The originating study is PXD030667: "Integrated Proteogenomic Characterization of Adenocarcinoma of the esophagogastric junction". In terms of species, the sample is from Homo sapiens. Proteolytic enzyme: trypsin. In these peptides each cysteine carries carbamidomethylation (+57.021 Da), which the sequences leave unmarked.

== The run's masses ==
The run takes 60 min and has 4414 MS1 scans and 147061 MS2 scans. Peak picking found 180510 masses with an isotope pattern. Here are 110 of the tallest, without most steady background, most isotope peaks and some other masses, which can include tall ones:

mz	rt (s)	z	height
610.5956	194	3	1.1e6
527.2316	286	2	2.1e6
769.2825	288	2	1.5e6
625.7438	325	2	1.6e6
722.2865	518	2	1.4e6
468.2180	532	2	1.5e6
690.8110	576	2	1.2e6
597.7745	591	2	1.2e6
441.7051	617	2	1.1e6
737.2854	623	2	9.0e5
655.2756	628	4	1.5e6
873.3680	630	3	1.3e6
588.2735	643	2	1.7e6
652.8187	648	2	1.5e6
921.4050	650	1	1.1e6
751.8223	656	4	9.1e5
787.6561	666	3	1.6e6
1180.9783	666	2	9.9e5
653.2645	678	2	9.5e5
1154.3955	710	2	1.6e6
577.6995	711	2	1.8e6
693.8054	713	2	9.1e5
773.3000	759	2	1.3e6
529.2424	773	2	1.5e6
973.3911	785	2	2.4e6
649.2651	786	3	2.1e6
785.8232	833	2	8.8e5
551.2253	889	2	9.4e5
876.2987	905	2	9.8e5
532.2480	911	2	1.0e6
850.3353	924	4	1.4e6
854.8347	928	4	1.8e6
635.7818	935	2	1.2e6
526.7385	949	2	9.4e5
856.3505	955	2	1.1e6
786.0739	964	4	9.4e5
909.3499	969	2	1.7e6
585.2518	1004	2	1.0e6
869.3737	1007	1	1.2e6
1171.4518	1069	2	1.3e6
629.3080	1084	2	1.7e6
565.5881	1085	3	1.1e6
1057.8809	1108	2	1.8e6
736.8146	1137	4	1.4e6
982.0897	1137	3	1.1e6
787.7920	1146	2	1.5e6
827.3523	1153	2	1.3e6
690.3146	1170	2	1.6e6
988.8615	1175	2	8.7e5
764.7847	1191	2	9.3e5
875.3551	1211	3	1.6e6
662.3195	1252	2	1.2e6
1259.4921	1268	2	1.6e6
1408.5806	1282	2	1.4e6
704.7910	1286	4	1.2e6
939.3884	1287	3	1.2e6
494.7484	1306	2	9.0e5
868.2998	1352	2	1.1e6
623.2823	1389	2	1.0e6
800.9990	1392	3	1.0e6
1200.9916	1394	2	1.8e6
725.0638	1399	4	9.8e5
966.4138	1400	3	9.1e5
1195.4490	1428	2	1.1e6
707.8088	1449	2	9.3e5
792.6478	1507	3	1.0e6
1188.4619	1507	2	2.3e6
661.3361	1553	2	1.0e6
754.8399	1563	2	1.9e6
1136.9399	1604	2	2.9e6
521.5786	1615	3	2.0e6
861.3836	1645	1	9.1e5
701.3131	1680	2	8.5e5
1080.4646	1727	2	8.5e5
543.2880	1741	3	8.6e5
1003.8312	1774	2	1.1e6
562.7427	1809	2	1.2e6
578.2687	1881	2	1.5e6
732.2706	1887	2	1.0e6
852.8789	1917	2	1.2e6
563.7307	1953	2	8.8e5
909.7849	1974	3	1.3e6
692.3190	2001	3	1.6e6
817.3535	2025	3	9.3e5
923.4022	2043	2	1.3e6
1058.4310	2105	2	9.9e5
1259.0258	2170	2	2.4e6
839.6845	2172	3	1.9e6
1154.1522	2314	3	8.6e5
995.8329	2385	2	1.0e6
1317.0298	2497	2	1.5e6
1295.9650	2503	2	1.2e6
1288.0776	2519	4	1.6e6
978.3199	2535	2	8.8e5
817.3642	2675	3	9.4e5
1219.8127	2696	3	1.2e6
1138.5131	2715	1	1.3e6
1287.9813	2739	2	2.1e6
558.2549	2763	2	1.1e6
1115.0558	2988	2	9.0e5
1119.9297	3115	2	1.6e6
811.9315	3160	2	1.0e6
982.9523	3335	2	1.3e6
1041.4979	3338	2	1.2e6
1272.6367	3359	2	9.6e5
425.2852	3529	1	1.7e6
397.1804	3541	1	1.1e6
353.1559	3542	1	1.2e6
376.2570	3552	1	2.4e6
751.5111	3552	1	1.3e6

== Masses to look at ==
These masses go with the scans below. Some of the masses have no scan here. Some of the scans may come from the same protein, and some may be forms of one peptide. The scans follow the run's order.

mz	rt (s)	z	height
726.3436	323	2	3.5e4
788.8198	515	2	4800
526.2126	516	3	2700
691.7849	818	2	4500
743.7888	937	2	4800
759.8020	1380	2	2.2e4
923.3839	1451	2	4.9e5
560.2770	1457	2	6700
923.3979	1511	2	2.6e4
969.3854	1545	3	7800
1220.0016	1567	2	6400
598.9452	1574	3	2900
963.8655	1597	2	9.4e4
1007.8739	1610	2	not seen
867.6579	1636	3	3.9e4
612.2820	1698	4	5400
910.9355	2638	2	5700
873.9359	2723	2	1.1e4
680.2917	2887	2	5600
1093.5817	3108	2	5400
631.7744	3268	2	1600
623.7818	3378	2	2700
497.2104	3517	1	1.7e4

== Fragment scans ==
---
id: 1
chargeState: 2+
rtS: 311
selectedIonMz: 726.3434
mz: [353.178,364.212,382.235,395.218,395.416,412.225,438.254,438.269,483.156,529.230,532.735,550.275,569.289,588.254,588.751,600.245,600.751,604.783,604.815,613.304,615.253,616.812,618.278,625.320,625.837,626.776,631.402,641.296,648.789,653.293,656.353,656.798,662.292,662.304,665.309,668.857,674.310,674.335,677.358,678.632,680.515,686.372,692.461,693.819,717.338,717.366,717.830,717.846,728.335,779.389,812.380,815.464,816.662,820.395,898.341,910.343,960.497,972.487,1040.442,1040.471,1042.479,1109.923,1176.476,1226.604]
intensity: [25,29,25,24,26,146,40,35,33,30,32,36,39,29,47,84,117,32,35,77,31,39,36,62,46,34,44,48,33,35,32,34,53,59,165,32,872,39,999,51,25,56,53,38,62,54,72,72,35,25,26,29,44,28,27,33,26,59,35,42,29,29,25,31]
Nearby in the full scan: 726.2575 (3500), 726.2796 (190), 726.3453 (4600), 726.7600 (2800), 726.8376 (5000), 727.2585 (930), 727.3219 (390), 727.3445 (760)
Sequence: RRS(ph)PPPGPDGHAK
ID confidence: fair
Explained peaks: 412.225 y4 | 972.487 y10 | 674.310 b5 | 1040.471 b9 | 653.293 b12++ | 677.358 precursor-H3PO4++ | 717.338 precursor-H2O++ | 717.830 precursor-NH3++

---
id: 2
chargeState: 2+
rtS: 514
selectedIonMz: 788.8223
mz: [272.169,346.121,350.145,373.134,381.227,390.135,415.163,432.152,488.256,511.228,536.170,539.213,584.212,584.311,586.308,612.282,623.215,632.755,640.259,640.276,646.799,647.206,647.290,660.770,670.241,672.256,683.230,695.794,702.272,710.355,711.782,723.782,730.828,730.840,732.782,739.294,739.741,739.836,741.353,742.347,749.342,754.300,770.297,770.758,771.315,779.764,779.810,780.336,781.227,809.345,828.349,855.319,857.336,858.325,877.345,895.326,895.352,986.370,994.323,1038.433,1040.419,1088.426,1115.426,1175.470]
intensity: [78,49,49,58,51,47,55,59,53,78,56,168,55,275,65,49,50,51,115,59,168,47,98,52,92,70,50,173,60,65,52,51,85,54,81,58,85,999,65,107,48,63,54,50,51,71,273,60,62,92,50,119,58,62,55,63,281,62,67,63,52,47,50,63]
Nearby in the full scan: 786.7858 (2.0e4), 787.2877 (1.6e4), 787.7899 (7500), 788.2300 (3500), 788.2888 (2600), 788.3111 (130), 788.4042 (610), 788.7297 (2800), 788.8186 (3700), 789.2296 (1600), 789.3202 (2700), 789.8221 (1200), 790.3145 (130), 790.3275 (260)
Sequence: ADAGSHTEGS(ph)PSQPR
ID confidence: firm
Explained peaks: 272.169 y2 | 584.311 y5 | 1038.433 y9 | 1175.470 y10 | 695.794 y13++ | 539.213 b6 | 640.276 b7 | 710.355 y7-H3PO4 | 646.799 y13-H3PO4++ | 895.352 b10-H3PO4 | 739.836 precursor-H3PO4++ | 779.810 precursor-H2O++

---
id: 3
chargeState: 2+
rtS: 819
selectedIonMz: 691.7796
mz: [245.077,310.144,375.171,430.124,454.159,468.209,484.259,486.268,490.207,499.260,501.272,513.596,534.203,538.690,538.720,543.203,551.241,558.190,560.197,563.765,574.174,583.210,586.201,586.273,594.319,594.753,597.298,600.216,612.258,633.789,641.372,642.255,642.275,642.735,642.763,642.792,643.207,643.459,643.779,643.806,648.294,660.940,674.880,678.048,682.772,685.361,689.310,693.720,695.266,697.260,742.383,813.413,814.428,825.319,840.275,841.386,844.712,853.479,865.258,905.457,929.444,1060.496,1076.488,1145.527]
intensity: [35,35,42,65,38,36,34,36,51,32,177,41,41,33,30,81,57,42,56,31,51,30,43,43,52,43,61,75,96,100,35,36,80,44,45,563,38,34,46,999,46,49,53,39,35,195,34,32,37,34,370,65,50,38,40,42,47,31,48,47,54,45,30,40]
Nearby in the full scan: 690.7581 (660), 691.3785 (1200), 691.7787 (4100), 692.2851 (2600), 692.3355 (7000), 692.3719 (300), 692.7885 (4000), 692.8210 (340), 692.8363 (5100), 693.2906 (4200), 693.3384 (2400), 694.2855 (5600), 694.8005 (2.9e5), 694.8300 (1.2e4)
Sequence: ASS(ph)EDAGPSPQTR
ID confidence: fair
Other candidates: AS(ph)SEDAGPSPQTR (speculative)
Explained peaks (first sequence): 501.272 y4 | 685.361 y6 | 742.383 y7 | 813.413 y8 | 484.259 y4-NH3 | 563.765 y11-H3PO4++ | 543.203 b6-H3PO4 | 600.216 b7-H3PO4 | 642.792 precursor-H3PO4++ | 682.772 precursor-H2O++

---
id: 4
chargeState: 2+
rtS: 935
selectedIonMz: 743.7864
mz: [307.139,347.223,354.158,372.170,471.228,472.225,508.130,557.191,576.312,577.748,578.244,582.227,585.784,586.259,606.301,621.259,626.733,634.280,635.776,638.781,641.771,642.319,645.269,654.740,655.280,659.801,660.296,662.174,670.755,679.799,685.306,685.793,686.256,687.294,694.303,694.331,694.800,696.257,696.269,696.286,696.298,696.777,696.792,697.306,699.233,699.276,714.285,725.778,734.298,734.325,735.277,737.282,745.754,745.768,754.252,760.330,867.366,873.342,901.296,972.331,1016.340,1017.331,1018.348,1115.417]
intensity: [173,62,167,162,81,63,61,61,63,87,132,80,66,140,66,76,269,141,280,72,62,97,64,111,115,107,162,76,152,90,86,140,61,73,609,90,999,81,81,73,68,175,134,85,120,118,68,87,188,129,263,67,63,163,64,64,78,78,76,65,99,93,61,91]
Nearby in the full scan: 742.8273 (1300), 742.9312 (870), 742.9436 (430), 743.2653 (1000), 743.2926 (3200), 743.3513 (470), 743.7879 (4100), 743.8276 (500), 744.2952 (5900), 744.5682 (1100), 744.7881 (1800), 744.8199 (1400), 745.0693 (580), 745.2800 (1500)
Sequence: FSHVDS(ph)PNSECK
ID confidence: good
Explained peaks: 307.139 y2 | 734.325 y6 | 901.296 y7 | 1016.340 y8 | 1115.417 y9 | 626.733 y10++ | 372.170 b3 | 471.228 b4 | 586.259 b5 | 577.748 y10-H3PO4++ | 621.259 y11-H3PO4++ | 354.158 b3-H2O | 655.280 b6-H3PO4 | 694.800 precursor-H3PO4++ | 735.277 precursor-NH3++

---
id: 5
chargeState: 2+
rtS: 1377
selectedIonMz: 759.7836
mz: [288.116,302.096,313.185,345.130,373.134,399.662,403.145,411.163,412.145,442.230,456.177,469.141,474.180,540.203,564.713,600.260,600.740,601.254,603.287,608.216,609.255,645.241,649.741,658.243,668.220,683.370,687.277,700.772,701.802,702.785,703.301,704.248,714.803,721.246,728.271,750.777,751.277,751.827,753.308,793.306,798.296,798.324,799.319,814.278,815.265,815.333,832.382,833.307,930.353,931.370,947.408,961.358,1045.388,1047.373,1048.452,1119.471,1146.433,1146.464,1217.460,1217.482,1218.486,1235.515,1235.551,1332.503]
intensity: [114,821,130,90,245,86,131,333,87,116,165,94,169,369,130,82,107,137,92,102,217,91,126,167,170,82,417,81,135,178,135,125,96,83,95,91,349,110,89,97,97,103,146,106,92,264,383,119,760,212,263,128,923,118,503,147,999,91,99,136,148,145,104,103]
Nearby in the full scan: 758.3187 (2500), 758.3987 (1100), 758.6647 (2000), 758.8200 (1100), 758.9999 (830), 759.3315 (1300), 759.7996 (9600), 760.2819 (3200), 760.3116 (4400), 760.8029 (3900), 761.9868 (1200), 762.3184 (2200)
Sequence: GEDATDDQFES(ph)PK
ID confidence: firm
Explained peaks: 411.163 y3 | 540.203 y4 | 687.277 y5 | 815.333 y6 | 930.353 y7 | 1045.388 y8 | 1146.433 y9 | 1217.482 y10 | 1332.503 y11 | 302.096 b3 | 373.134 b4 | 474.180 b5 | 704.248 b7 | 313.185 y3-H3PO4 | 442.230 y4-H3PO4 | 798.296 y6-NH3 | 399.662 y6-NH3++ | 832.382 y7-H3PO4 | 947.408 y8-H3PO4 | 1048.452 y9-H3PO4 | 564.713 y9-H2O++ | 658.243 y11-NH3++ | 456.177 b5-H2O | 814.278 b8-H2O | 815.265 b8-NH3 | 961.358 b9-H2O | 750.777 precursor-H2O++ | 751.277 precursor-NH3++ | 403.145 int(DATD) | 1218.486 y10 iso1

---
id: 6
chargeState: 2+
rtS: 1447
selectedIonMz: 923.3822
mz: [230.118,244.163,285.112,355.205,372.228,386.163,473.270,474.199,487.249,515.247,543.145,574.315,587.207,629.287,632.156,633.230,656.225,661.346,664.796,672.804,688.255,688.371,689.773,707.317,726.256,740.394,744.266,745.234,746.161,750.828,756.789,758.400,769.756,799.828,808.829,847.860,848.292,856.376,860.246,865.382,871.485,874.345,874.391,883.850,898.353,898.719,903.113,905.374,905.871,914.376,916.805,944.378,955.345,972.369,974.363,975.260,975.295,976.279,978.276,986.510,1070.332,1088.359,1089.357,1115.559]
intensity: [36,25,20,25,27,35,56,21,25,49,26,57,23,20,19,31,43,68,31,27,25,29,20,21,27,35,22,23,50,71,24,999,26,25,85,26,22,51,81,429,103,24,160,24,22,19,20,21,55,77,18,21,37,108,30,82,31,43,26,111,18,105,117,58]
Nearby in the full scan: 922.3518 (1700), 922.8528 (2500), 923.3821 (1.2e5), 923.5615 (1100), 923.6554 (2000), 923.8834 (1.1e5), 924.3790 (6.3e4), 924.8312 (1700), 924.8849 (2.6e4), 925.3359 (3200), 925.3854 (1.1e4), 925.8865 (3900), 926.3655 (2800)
Sequence: TQSSS(ph)CEDLPSTTQPK
ID confidence: tentative
Other candidates: TQSS(ph)SCEDLPSTTQPK (speculative); TQS(ph)SSCEDLPSTTQPK (speculative)
Explained peaks (first sequence): 244.163 y2 | 372.228 y3 | 473.270 y4 | 574.315 y5 | 661.346 y6 | 758.400 y7 | 871.485 y8 | 986.510 y9 | 1115.559 y10 | 808.829 y14++ | 230.118 b2 | 860.246 b7 | 975.260 b8 | 1088.359 b9 | 740.394 y7-H2O | 629.287 y11-H2O++ | 672.804 y12-H3PO4++ | 756.789 y13-NH3++ | 799.828 y14-H2O++ | 386.163 b4-H2O | 633.230 b6-H3PO4 | 1070.332 b9-H2O | 874.391 precursor-H3PO4++ | 914.376 precursor-H2O++ | 515.247 int(PSTTQ) | 1089.357 b9 iso1

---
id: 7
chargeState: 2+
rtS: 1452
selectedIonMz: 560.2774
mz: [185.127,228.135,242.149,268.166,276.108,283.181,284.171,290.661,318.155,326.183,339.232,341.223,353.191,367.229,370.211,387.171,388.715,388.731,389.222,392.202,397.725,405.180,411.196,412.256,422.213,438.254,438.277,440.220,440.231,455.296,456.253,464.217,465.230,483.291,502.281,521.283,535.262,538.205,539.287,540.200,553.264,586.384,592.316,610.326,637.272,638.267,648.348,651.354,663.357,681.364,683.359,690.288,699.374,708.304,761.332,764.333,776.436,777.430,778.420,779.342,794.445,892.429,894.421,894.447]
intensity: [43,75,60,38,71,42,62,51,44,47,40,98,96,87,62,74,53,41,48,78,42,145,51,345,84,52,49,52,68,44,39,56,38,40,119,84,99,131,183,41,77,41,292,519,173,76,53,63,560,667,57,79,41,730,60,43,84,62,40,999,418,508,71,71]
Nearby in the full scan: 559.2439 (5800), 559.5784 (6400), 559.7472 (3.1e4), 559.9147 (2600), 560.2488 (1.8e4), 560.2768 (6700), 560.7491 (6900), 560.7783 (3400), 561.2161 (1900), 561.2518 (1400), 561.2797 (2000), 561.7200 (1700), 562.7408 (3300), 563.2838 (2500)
Sequence: GAVLAAVSS(ph)HK
ID confidence: fair
Other candidates: GAVLAAVS(ph)SHK (speculative)
Explained peaks (first sequence): 284.171 y2 | 538.205 y4 | 637.272 y5 | 708.304 y6 | 779.342 y7 | 892.429 y8 | 228.135 b3 | 341.223 b4 | 412.256 b5 | 483.291 b6 | 353.191 y3-H3PO4 | 440.220 y4-H3PO4 | 539.287 y5-H3PO4 | 610.326 y6-H3PO4 | 690.288 y6-H2O | 681.364 y7-H3PO4 | 761.332 y7-H2O | 794.445 y8-H3PO4 | 397.725 y8-H3PO4++ | 455.296 a6 | 185.127 int(LA) | 242.149 int(AAV)

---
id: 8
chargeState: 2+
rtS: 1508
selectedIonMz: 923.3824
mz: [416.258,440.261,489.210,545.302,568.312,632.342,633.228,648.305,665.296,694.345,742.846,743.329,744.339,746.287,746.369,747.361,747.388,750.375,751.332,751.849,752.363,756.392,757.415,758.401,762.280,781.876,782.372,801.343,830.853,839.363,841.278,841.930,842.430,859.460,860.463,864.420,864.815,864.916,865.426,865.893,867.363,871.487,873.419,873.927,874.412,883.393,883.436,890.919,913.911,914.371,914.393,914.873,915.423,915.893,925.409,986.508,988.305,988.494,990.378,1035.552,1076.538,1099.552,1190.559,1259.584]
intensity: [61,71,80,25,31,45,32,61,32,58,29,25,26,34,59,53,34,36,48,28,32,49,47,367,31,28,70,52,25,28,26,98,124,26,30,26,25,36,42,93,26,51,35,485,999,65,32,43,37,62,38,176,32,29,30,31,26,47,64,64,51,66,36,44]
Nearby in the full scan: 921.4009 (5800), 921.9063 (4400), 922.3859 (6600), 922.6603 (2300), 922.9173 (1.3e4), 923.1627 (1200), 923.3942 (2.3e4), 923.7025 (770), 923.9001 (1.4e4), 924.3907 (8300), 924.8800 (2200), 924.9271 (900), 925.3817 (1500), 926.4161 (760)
Sequence: TQSSS(ph)CEDLPSTTQPK
ID confidence: speculative
Other candidates: T(ph)QSSSCEDLPSTTQPK (speculative); TQS(ph)SSCEDLPSTTQPK (speculative); TQSS(ph)SCEDLPSTTQPK (speculative)
Explained peaks (first sequence): 758.401 y7 | 871.487 y8 | 986.508 y9 | 633.228 b6-H3PO4 | 762.280 b7-H3PO4 | 990.378 b9-H3PO4 | 914.371 precursor-H2O++ | 914.873 precursor-NH3++

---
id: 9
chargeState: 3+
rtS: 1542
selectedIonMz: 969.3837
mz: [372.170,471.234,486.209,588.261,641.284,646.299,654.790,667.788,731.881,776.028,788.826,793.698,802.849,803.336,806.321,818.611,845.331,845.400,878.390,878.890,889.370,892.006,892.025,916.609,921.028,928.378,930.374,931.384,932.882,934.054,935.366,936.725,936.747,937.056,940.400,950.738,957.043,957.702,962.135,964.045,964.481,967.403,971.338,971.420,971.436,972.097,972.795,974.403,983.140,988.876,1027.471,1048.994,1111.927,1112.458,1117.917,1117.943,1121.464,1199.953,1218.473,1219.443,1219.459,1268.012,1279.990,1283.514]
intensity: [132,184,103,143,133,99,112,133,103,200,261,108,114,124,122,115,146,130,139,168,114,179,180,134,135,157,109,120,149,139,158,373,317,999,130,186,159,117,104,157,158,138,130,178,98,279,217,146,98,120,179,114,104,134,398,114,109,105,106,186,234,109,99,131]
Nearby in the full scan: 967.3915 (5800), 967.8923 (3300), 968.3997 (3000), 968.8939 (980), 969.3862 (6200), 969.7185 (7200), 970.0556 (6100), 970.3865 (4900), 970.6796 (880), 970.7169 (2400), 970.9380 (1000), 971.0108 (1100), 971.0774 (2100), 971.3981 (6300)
Sequence: FSHVDSPNSECKGEDATDDQFES(ph)PK
ID confidence: good
Explained peaks: 930.374 y7 | 1218.473 y21++ | 1268.012 y22++ | 372.170 b3 | 471.234 b4 | 971.420 b9 | 486.209 b9++ | 845.331 b15++ | 931.384 b17++ | 936.725 precursor-H3PO4+++ | 937.056 precursor-H3PO4+++ iso1

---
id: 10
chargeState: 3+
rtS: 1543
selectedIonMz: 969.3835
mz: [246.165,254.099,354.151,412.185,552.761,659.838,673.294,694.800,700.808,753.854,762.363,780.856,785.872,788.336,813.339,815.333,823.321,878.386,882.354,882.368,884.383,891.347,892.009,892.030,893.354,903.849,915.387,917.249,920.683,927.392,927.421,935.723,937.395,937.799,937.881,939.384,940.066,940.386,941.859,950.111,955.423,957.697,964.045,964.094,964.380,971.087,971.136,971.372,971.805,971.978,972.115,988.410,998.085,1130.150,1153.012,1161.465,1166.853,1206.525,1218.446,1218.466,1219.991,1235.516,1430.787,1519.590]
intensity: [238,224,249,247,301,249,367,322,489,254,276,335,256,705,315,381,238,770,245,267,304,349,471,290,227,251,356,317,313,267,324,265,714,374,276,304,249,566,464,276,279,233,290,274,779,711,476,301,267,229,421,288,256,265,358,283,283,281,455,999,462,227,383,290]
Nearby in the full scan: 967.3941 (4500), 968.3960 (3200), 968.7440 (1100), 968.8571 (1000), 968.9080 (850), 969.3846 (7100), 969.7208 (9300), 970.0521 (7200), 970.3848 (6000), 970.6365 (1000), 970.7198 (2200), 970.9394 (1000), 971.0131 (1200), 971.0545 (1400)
Sequence: FSHVDSPNSECKGEDATDDQFES(ph)PK
ID confidence: good
Explained peaks: 815.333 y6 | 903.849 y15++ | 1218.466 y21++ | 673.294 b6 | 884.383 b8 | 694.800 b12++

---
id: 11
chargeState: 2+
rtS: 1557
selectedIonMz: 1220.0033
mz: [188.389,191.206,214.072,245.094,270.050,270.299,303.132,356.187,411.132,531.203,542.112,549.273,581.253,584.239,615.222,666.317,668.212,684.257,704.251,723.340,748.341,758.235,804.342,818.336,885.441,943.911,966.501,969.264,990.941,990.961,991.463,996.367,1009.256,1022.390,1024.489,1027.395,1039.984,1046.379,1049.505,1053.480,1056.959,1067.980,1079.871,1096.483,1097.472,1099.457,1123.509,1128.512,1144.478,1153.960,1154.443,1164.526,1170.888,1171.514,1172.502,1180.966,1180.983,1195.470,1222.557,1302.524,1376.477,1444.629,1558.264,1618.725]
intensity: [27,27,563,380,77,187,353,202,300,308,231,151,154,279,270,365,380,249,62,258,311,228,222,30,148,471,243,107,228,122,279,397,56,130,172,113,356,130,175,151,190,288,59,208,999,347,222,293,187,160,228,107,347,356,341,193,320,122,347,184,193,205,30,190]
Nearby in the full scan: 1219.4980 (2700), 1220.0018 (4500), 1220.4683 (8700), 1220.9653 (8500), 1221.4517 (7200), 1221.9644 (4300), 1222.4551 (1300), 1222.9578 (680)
Sequence: not identified

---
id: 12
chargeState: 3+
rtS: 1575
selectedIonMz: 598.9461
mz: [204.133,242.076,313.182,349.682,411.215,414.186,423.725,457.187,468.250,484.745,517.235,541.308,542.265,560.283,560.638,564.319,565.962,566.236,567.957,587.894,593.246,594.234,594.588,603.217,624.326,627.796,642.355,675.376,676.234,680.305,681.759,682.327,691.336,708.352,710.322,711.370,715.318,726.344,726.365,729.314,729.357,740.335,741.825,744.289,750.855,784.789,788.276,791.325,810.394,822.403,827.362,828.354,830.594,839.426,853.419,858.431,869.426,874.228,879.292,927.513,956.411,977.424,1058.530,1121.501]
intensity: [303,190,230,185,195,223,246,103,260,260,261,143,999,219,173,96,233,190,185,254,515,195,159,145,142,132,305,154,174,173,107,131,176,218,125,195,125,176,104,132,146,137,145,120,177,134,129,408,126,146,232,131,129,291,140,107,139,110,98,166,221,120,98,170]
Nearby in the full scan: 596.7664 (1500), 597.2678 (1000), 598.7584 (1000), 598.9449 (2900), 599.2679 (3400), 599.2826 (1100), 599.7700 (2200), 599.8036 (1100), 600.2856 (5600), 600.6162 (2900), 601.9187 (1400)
Sequence: RQEQPSIESTS(ph)PISR
ID confidence: tentative
Other candidates: RQEQPSIESTSPIS(ph)R (speculative)
Explained peaks (first sequence): 740.335 y6 | 827.362 y7 | 414.186 y7++ | 956.411 y8 | 542.265 b4 | 726.344 b6 | 839.426 b7 | 484.745 b8++ | 541.308 y5-H3PO4 | 642.355 y6-H3PO4 | 858.431 y8-H3PO4 | 1058.530 y10-H3PO4 | 682.327 y12-H2O++ | 708.352 b6-H2O | 822.403 b7-NH3 | 411.215 b7-H2O++

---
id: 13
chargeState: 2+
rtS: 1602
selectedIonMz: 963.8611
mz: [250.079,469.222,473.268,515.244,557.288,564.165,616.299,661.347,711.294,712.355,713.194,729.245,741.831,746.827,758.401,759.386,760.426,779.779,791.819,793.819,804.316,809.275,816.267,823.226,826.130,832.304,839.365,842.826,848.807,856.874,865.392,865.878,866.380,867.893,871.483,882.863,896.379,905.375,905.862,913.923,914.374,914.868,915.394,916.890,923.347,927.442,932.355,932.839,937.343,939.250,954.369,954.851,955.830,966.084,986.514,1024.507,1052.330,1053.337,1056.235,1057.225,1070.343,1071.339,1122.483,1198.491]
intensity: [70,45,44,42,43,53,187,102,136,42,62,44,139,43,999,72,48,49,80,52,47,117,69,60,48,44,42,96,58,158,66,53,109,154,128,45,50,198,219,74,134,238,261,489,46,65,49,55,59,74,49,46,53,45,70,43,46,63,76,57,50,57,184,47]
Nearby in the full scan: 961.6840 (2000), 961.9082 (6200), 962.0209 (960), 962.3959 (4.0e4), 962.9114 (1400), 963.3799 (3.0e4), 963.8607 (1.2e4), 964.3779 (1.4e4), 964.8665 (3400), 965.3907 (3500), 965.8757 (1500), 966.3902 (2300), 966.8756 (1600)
Sequence: T(ph)QSSS(ph)CEDLPSTTQPK isolated at M+1
ID confidence: speculative
Other candidates: TQSS(ph)S(ph)CEDLPSTTQPK isolated at M+1 (speculative); T(ph)QSS(ph)SCEDLPSTTQPK isolated at M+1 (speculative); T(ph)QS(ph)SSCEDLPSTTQPK isolated at M+1 (speculative)
Explained peaks (first sequence): 473.268 y4 | 661.347 y6 | 758.401 y7 | 871.483 y8 | 986.514 y9 | 557.288 y5-NH3 | 713.194 b6-H3PO4 | 1070.343 b9-H3PO4 | 914.374 precursor-H3PO4++ | 954.851 precursor-NH3++ | 515.244 int(PSTTQ) | 914.868 precursor-H3PO4++ iso1 | 1071.339 b9-H3PO4 iso1

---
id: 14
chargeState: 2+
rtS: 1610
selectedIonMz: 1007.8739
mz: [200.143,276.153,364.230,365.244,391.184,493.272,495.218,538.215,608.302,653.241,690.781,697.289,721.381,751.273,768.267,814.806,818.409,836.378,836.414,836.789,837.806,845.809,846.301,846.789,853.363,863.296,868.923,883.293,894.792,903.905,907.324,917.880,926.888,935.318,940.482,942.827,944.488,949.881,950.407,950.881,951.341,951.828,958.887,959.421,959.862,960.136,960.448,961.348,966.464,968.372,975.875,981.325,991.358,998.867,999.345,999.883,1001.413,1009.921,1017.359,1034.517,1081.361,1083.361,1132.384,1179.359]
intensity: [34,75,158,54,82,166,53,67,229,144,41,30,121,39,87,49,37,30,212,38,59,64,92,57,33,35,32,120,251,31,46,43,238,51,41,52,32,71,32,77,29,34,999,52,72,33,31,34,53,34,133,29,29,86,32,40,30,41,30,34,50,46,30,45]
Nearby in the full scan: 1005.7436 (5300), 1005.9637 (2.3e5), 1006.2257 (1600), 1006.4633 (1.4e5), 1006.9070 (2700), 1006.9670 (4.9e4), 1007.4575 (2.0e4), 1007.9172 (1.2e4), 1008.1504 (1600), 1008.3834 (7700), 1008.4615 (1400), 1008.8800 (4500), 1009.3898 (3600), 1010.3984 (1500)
Sequence: LLHEDLDES(ph)DDDM(ox)DEK
ID confidence: firm
Explained peaks: 276.153 y2 | 391.184 y3 | 538.215 y4 | 653.241 y5 | 768.267 y6 | 883.293 y7 | 894.792 y14++ | 951.341 y15++ | 364.230 b3 | 493.272 b4 | 608.302 b5 | 721.381 b6 | 836.414 b7 | 1081.361 y9-H3PO4 | 845.809 y14-H3PO4++ | 942.827 y15-NH3++ | 818.409 b7-H2O | 958.887 precursor-H3PO4++ | 975.875 precursor-CH4SO++ | 998.867 precursor-H2O++ | 999.345 precursor-NH3++ | 495.218 int(LHED)

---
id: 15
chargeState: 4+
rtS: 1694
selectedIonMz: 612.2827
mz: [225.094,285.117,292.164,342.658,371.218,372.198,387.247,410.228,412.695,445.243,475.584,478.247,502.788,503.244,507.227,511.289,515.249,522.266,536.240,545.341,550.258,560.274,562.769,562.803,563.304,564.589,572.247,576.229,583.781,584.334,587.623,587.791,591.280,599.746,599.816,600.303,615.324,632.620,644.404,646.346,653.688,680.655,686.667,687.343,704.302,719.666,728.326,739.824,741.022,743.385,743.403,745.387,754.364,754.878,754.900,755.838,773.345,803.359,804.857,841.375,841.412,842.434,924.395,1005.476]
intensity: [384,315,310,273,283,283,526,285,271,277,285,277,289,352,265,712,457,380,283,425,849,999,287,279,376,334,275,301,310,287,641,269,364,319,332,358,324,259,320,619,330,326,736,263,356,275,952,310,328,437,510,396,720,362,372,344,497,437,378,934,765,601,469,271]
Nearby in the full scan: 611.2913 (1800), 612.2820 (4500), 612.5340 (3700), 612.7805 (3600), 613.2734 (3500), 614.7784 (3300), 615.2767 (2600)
Sequence: KYPDSHLPTLGSKT(ph)PPAS(ph)PHR
ID confidence: good
Other candidates: KYPDSHLPTLGS(ph)KTPPAS(ph)PHR (speculative)
Explained peaks (first sequence): 576.229 y4 | 841.375 y7 | 704.302 y12++ | 803.359 y14++ | 773.345 y20+++ | 292.164 b2 | 591.280 b5 | 728.326 b6 | 841.412 b7 | 475.584 b13+++ | 478.247 y4-H3PO4 | 646.346 y6-H3PO4 | 743.403 y7-H3PO4 | 924.395 y8-H3PO4 | 754.364 y14-H3PO4++ | 372.198 b3-NH3 | 412.695 b7-NH3++ | 587.791 precursor-H3PO4++++ | 550.258 int(PDSHL) | 584.334 int(PTLGSK)

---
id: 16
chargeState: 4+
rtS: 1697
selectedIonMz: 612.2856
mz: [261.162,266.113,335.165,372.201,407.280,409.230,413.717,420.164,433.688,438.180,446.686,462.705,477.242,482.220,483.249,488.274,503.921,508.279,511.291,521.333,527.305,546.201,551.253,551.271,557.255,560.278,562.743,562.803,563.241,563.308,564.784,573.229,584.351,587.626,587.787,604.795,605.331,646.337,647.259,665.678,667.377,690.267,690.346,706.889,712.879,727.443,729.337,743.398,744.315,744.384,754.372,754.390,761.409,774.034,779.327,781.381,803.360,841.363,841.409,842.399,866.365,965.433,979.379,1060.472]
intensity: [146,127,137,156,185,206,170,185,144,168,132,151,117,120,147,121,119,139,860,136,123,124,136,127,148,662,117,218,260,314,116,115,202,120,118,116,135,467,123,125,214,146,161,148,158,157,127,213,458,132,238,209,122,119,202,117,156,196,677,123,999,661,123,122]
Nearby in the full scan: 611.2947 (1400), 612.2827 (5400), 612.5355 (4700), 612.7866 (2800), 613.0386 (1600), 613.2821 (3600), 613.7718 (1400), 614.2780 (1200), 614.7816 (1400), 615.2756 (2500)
The same precursor as scan 15 and at about the same time. Recurring here: scan 15's b7, y7 and y14++.
Sequence: KYPDSHLPTLGSKT(ph)PPAS(ph)PHR
ID confidence: good
Explained peaks: 409.230 y3 | 647.259 y5 | 744.315 y6 | 841.363 y7 | 803.360 y14++ | 841.409 b7 | 712.879 b13++ | 646.337 y6-H3PO4 | 743.398 y7-H3PO4 | 372.201 y7-H3PO4++ | 462.705 y8-H3PO4++ | 754.372 y14-H3PO4++ | 754.390 b14-H3PO4++ | 587.787 precursor-H3PO4++++

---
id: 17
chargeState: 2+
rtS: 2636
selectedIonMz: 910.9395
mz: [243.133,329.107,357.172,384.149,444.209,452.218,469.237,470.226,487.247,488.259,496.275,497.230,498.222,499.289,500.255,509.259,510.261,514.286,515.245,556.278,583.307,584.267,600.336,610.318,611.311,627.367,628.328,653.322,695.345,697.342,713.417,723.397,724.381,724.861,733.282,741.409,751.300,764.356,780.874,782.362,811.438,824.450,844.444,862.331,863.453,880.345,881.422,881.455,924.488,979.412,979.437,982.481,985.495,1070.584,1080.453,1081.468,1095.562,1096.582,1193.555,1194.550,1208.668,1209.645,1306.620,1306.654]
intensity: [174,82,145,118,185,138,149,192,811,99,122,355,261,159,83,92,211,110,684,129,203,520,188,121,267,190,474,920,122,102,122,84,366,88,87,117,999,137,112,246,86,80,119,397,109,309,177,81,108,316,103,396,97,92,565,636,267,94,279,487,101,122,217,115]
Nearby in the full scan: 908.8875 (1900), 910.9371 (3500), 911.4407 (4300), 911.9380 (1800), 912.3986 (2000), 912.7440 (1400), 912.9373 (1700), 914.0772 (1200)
Sequence: LENSALLTVEPS(ph)PQDK
ID confidence: firm
Explained peaks: 487.247 y4 | 751.300 y6 | 880.345 y7 | 979.412 y8 | 1080.453 y9 | 1193.555 y10 | 1306.620 y11 | 243.133 b2 | 357.172 b3 | 444.209 b4 | 515.245 b5 | 628.328 b6 | 741.409 b7 | 1070.584 b10 | 469.237 y4-H2O | 470.226 y4-NH3 | 556.278 y5-H3PO4 | 653.322 y6-H3PO4 | 733.282 y6-H2O | 782.362 y7-H3PO4 | 862.331 y7-H2O | 881.422 y8-H3PO4 | 982.481 y9-H3PO4 | 1095.562 y10-H3PO4 | 1208.668 y11-H3PO4 | 780.874 y14-H2O++ | 497.230 b5-H2O | 498.222 b5-NH3 | 610.318 b6-H2O | 611.311 b6-NH3 | 723.397 b7-H2O | 724.381 b7-NH3 | 824.450 b8-H2O | 924.488 b9-NH3 | 600.336 a6 | 713.417 a7

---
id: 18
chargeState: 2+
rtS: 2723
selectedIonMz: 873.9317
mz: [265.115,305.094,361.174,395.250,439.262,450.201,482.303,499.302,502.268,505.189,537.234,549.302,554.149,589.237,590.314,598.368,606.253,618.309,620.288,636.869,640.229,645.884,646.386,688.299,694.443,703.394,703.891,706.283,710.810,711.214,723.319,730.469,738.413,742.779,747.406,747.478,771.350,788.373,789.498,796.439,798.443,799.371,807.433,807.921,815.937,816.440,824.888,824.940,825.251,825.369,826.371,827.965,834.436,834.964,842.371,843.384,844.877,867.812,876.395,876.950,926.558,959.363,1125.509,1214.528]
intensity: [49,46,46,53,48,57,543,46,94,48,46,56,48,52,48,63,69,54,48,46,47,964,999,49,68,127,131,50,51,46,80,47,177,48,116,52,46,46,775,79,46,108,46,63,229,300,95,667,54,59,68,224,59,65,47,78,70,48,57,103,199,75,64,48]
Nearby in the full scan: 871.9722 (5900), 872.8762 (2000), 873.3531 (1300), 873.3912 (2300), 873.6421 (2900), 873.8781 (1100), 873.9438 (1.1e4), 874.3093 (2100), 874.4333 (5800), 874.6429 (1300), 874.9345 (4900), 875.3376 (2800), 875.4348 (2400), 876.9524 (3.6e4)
Sequence: S(ph)SSDPPAVHPPLPPLR
ID confidence: tentative
Other candidates: SSS(ph)DPPAVHPPLPPLR (speculative); SS(ph)SDPPAVHPPLPPLR (speculative)
Explained peaks (first sequence): 482.303 y4 | 789.498 y7 | 926.558 y8 | 645.884 y12++ | 703.394 y13++ | 554.149 b5 | 738.413 y14-NH3++ | 723.319 b8-H3PO4 | 824.940 precursor-H3PO4++ | 646.386 y12++ iso1 | 703.891 y13++ iso1

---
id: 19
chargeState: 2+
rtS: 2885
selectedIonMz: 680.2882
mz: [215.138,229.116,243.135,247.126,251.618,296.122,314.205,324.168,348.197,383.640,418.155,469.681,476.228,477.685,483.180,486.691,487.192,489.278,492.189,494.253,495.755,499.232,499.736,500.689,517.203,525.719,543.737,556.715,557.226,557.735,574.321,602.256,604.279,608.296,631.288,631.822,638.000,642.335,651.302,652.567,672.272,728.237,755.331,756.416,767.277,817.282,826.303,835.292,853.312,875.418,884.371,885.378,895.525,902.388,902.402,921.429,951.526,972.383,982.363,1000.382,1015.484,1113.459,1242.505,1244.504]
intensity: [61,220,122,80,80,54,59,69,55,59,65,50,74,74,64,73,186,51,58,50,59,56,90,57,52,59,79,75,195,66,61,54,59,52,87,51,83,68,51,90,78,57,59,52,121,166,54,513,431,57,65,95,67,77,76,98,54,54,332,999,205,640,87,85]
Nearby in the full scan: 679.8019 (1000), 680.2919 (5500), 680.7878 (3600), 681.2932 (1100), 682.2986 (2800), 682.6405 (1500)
Sequence: HVSS(ph)TSSSFLEV
ID confidence: tentative
Other candidates: HVSSTS(ph)SSFLEV (speculative); HVSST(ph)SSSFLEV (speculative); HVS(ph)STSSSFLEV (speculative)
Explained peaks (first sequence): 247.126 y2 | 324.168 b3 | 383.640 b7++ | 853.312 b8 | 1000.382 b9 | 500.689 b9++ | 1113.459 b10 | 557.226 b10++ | 1242.505 b11 | 229.116 y2-H2O | 489.278 y4-H2O | 755.331 b8-H3PO4 | 835.292 b8-H2O | 418.155 b8-H2O++ | 902.402 b9-H3PO4 | 982.363 b9-H2O | 1015.484 b10-H3PO4 | 972.383 a9 | 215.138 int(LE-CO) | 243.135 int(LE)

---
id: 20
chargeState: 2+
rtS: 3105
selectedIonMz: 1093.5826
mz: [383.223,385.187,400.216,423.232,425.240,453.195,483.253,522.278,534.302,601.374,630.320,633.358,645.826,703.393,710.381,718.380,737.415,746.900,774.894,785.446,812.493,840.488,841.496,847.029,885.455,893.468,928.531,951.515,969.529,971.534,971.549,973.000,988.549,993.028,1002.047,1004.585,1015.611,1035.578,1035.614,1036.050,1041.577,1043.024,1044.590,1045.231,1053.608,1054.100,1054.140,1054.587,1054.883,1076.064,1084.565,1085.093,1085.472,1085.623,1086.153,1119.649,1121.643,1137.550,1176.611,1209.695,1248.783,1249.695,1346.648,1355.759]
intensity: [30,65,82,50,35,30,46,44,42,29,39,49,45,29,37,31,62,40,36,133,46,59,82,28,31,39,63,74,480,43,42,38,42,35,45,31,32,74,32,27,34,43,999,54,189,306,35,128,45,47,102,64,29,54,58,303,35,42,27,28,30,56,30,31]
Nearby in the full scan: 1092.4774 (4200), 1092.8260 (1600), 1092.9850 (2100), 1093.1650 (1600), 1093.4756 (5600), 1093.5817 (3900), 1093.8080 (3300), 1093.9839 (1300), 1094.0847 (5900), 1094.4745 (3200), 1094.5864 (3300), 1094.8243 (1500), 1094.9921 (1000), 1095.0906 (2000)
Sequence: ISSLPVSRPIS(ph)PSPSAILER
ID confidence: good
Explained peaks: 785.446 y7 | 969.529 y9 | 1346.648 y12 | 893.468 y16++ | 840.488 b8 | 885.455 b17++ | 400.216 y3-NH3 | 951.515 y9-H2O | 383.223 b4-H2O | 1119.649 b11-H3PO4 | 812.493 a8 | 1044.590 precursor-H3PO4++ | 1084.565 precursor-H2O++

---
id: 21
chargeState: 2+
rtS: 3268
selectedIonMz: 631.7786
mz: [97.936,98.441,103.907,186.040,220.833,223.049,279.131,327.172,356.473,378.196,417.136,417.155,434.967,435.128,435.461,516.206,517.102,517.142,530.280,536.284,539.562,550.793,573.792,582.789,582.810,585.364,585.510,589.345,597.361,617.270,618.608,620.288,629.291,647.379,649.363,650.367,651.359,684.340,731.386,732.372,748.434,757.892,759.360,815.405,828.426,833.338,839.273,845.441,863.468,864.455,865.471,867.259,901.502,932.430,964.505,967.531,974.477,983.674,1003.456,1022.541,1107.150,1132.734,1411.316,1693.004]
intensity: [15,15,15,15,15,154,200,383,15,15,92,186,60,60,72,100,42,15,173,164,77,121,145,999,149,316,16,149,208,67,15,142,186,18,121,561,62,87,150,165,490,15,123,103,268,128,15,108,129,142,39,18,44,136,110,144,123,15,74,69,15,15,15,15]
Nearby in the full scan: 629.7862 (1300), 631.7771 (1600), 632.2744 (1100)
Sequence: S(ph)MTDVLTM(ox)LR
ID confidence: firm
Explained peaks: 536.284 y4 | 649.363 y5 | 748.434 y6 | 863.468 y7 | 964.505 y8 | 585.364 y5-CH4SO | 845.441 y7-H2O | 417.136 b4-H3PO4 | 516.206 b5-H3PO4 | 629.291 b6-H3PO4 | 582.789 precursor-H3PO4++

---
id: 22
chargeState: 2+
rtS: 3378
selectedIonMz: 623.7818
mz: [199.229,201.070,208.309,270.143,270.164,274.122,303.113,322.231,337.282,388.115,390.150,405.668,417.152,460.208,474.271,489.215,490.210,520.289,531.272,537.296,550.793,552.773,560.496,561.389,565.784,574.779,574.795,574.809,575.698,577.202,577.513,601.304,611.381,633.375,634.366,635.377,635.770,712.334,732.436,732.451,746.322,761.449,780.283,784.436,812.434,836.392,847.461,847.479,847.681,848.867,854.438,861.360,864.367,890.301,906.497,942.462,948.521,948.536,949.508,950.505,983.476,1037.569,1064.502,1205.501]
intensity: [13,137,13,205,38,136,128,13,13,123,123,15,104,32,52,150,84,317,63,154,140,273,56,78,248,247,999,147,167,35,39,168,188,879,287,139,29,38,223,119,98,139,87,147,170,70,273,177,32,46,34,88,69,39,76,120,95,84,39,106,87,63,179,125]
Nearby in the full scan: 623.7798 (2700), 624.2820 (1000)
Compared with scan 21, this peptide measures about 15.99 Da lighter. Moved by the same mass: that scan's y4 to 520.289, y5 to 633.375, y6 to 732.436, y7 to 847.479, y8 to 948.521.
Sequence: S(ph)MTDVLTMLR
ID confidence: firm
Explained peaks: 520.289 y4 | 633.375 y5 | 732.436 y6 | 847.479 y7 | 948.521 y8 | 531.272 y9-H2O++ | 201.070 b2-H3PO4 | 417.152 b4-H3PO4 | 574.795 precursor-H3PO4++

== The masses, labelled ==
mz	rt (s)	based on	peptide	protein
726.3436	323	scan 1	RRS(ph)PPPGPDGHAK (uncertain)	WDR4, if the peptide is right
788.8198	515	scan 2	ADAGSHTEGS(ph)PSQPR	CASZ1
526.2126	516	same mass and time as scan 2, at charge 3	ADAGSHTEGS(ph)PSQPR	CASZ1
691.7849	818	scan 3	ASS(ph)EDAGPSPQTR (site uncertain)	KIAA1217
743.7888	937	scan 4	FSHVDS(ph)PNSECK	KIAA1217
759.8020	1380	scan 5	GEDATDDQFES(ph)PK	KIAA1217
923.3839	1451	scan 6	TQSSS(ph)CEDLPSTTQPK (site uncertain)	a variant or close relative of CASK
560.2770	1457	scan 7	GAVLAAVSS(ph)HK (site uncertain)	CASK
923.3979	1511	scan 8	TQSSS(ph)CEDLPSTTQPK (site uncertain)	a variant or close relative of CASK
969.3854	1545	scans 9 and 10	FSHVDSPNSECKGEDATDDQFES(ph)PK	KIAA1217
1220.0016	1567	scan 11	unlabelled	-
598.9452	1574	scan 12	RQEQPSIESTS(ph)PISR (site uncertain)	KIAA1217
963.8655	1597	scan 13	T(ph)QSSS(ph)CEDLPSTTQPK isolated at M+1 (only a guess)	a variant or close relative of CASK, if the peptide is right
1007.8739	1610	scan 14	LLHEDLDES(ph)DDDM(ox)DEK	ASAP2
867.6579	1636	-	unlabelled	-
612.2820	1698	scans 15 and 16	KYPDSHLPTLGSKT(ph)PPAS(ph)PHR	KIAA1217
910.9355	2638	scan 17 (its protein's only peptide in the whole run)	LENSALLTVEPS(ph)PQDK	TNFRSF21 (rests on one peptide)
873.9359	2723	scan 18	S(ph)SSDPPAVHPPLPPLR (site uncertain)	ASAP2
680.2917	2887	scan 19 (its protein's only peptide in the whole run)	HVSS(ph)TSSSFLEV (site uncertain)	ATP2C1 (rests on one peptide)
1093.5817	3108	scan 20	ISSLPVSRPIS(ph)PSPSAILER	KIAA1217
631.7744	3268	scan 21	S(ph)MTDVLTM(ox)LR	KIAA1217
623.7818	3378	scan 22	S(ph)MTDVLTMLR	KIAA1217
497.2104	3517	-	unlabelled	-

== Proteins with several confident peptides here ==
- Scans 3, 4, 5, 9, 10, 12, 15, 16, 20, 21 and 22: 8 peptides of Sickle tail protein homolog (KIAA1217, Q5T5P2). These scans cover residues 351-370, 457-477, 809-818, 1083-1095, 1546-1570 and 1640-1654 of its 1943 residues.
- Scans 6, 7 and 8: 2 peptides of Peripheral plasma membrane protein CASK (CASK, O14936) or of its close relatives. Scan 13 may belong here too.
- Scans 14 and 18: 2 peptides of Arf-GAP with SH3 domain, ANK repeat and PH domain-containing protein 2 (ASAP2, O43150). These scans cover residues 693-708 and 820-835 of its 1006 residues.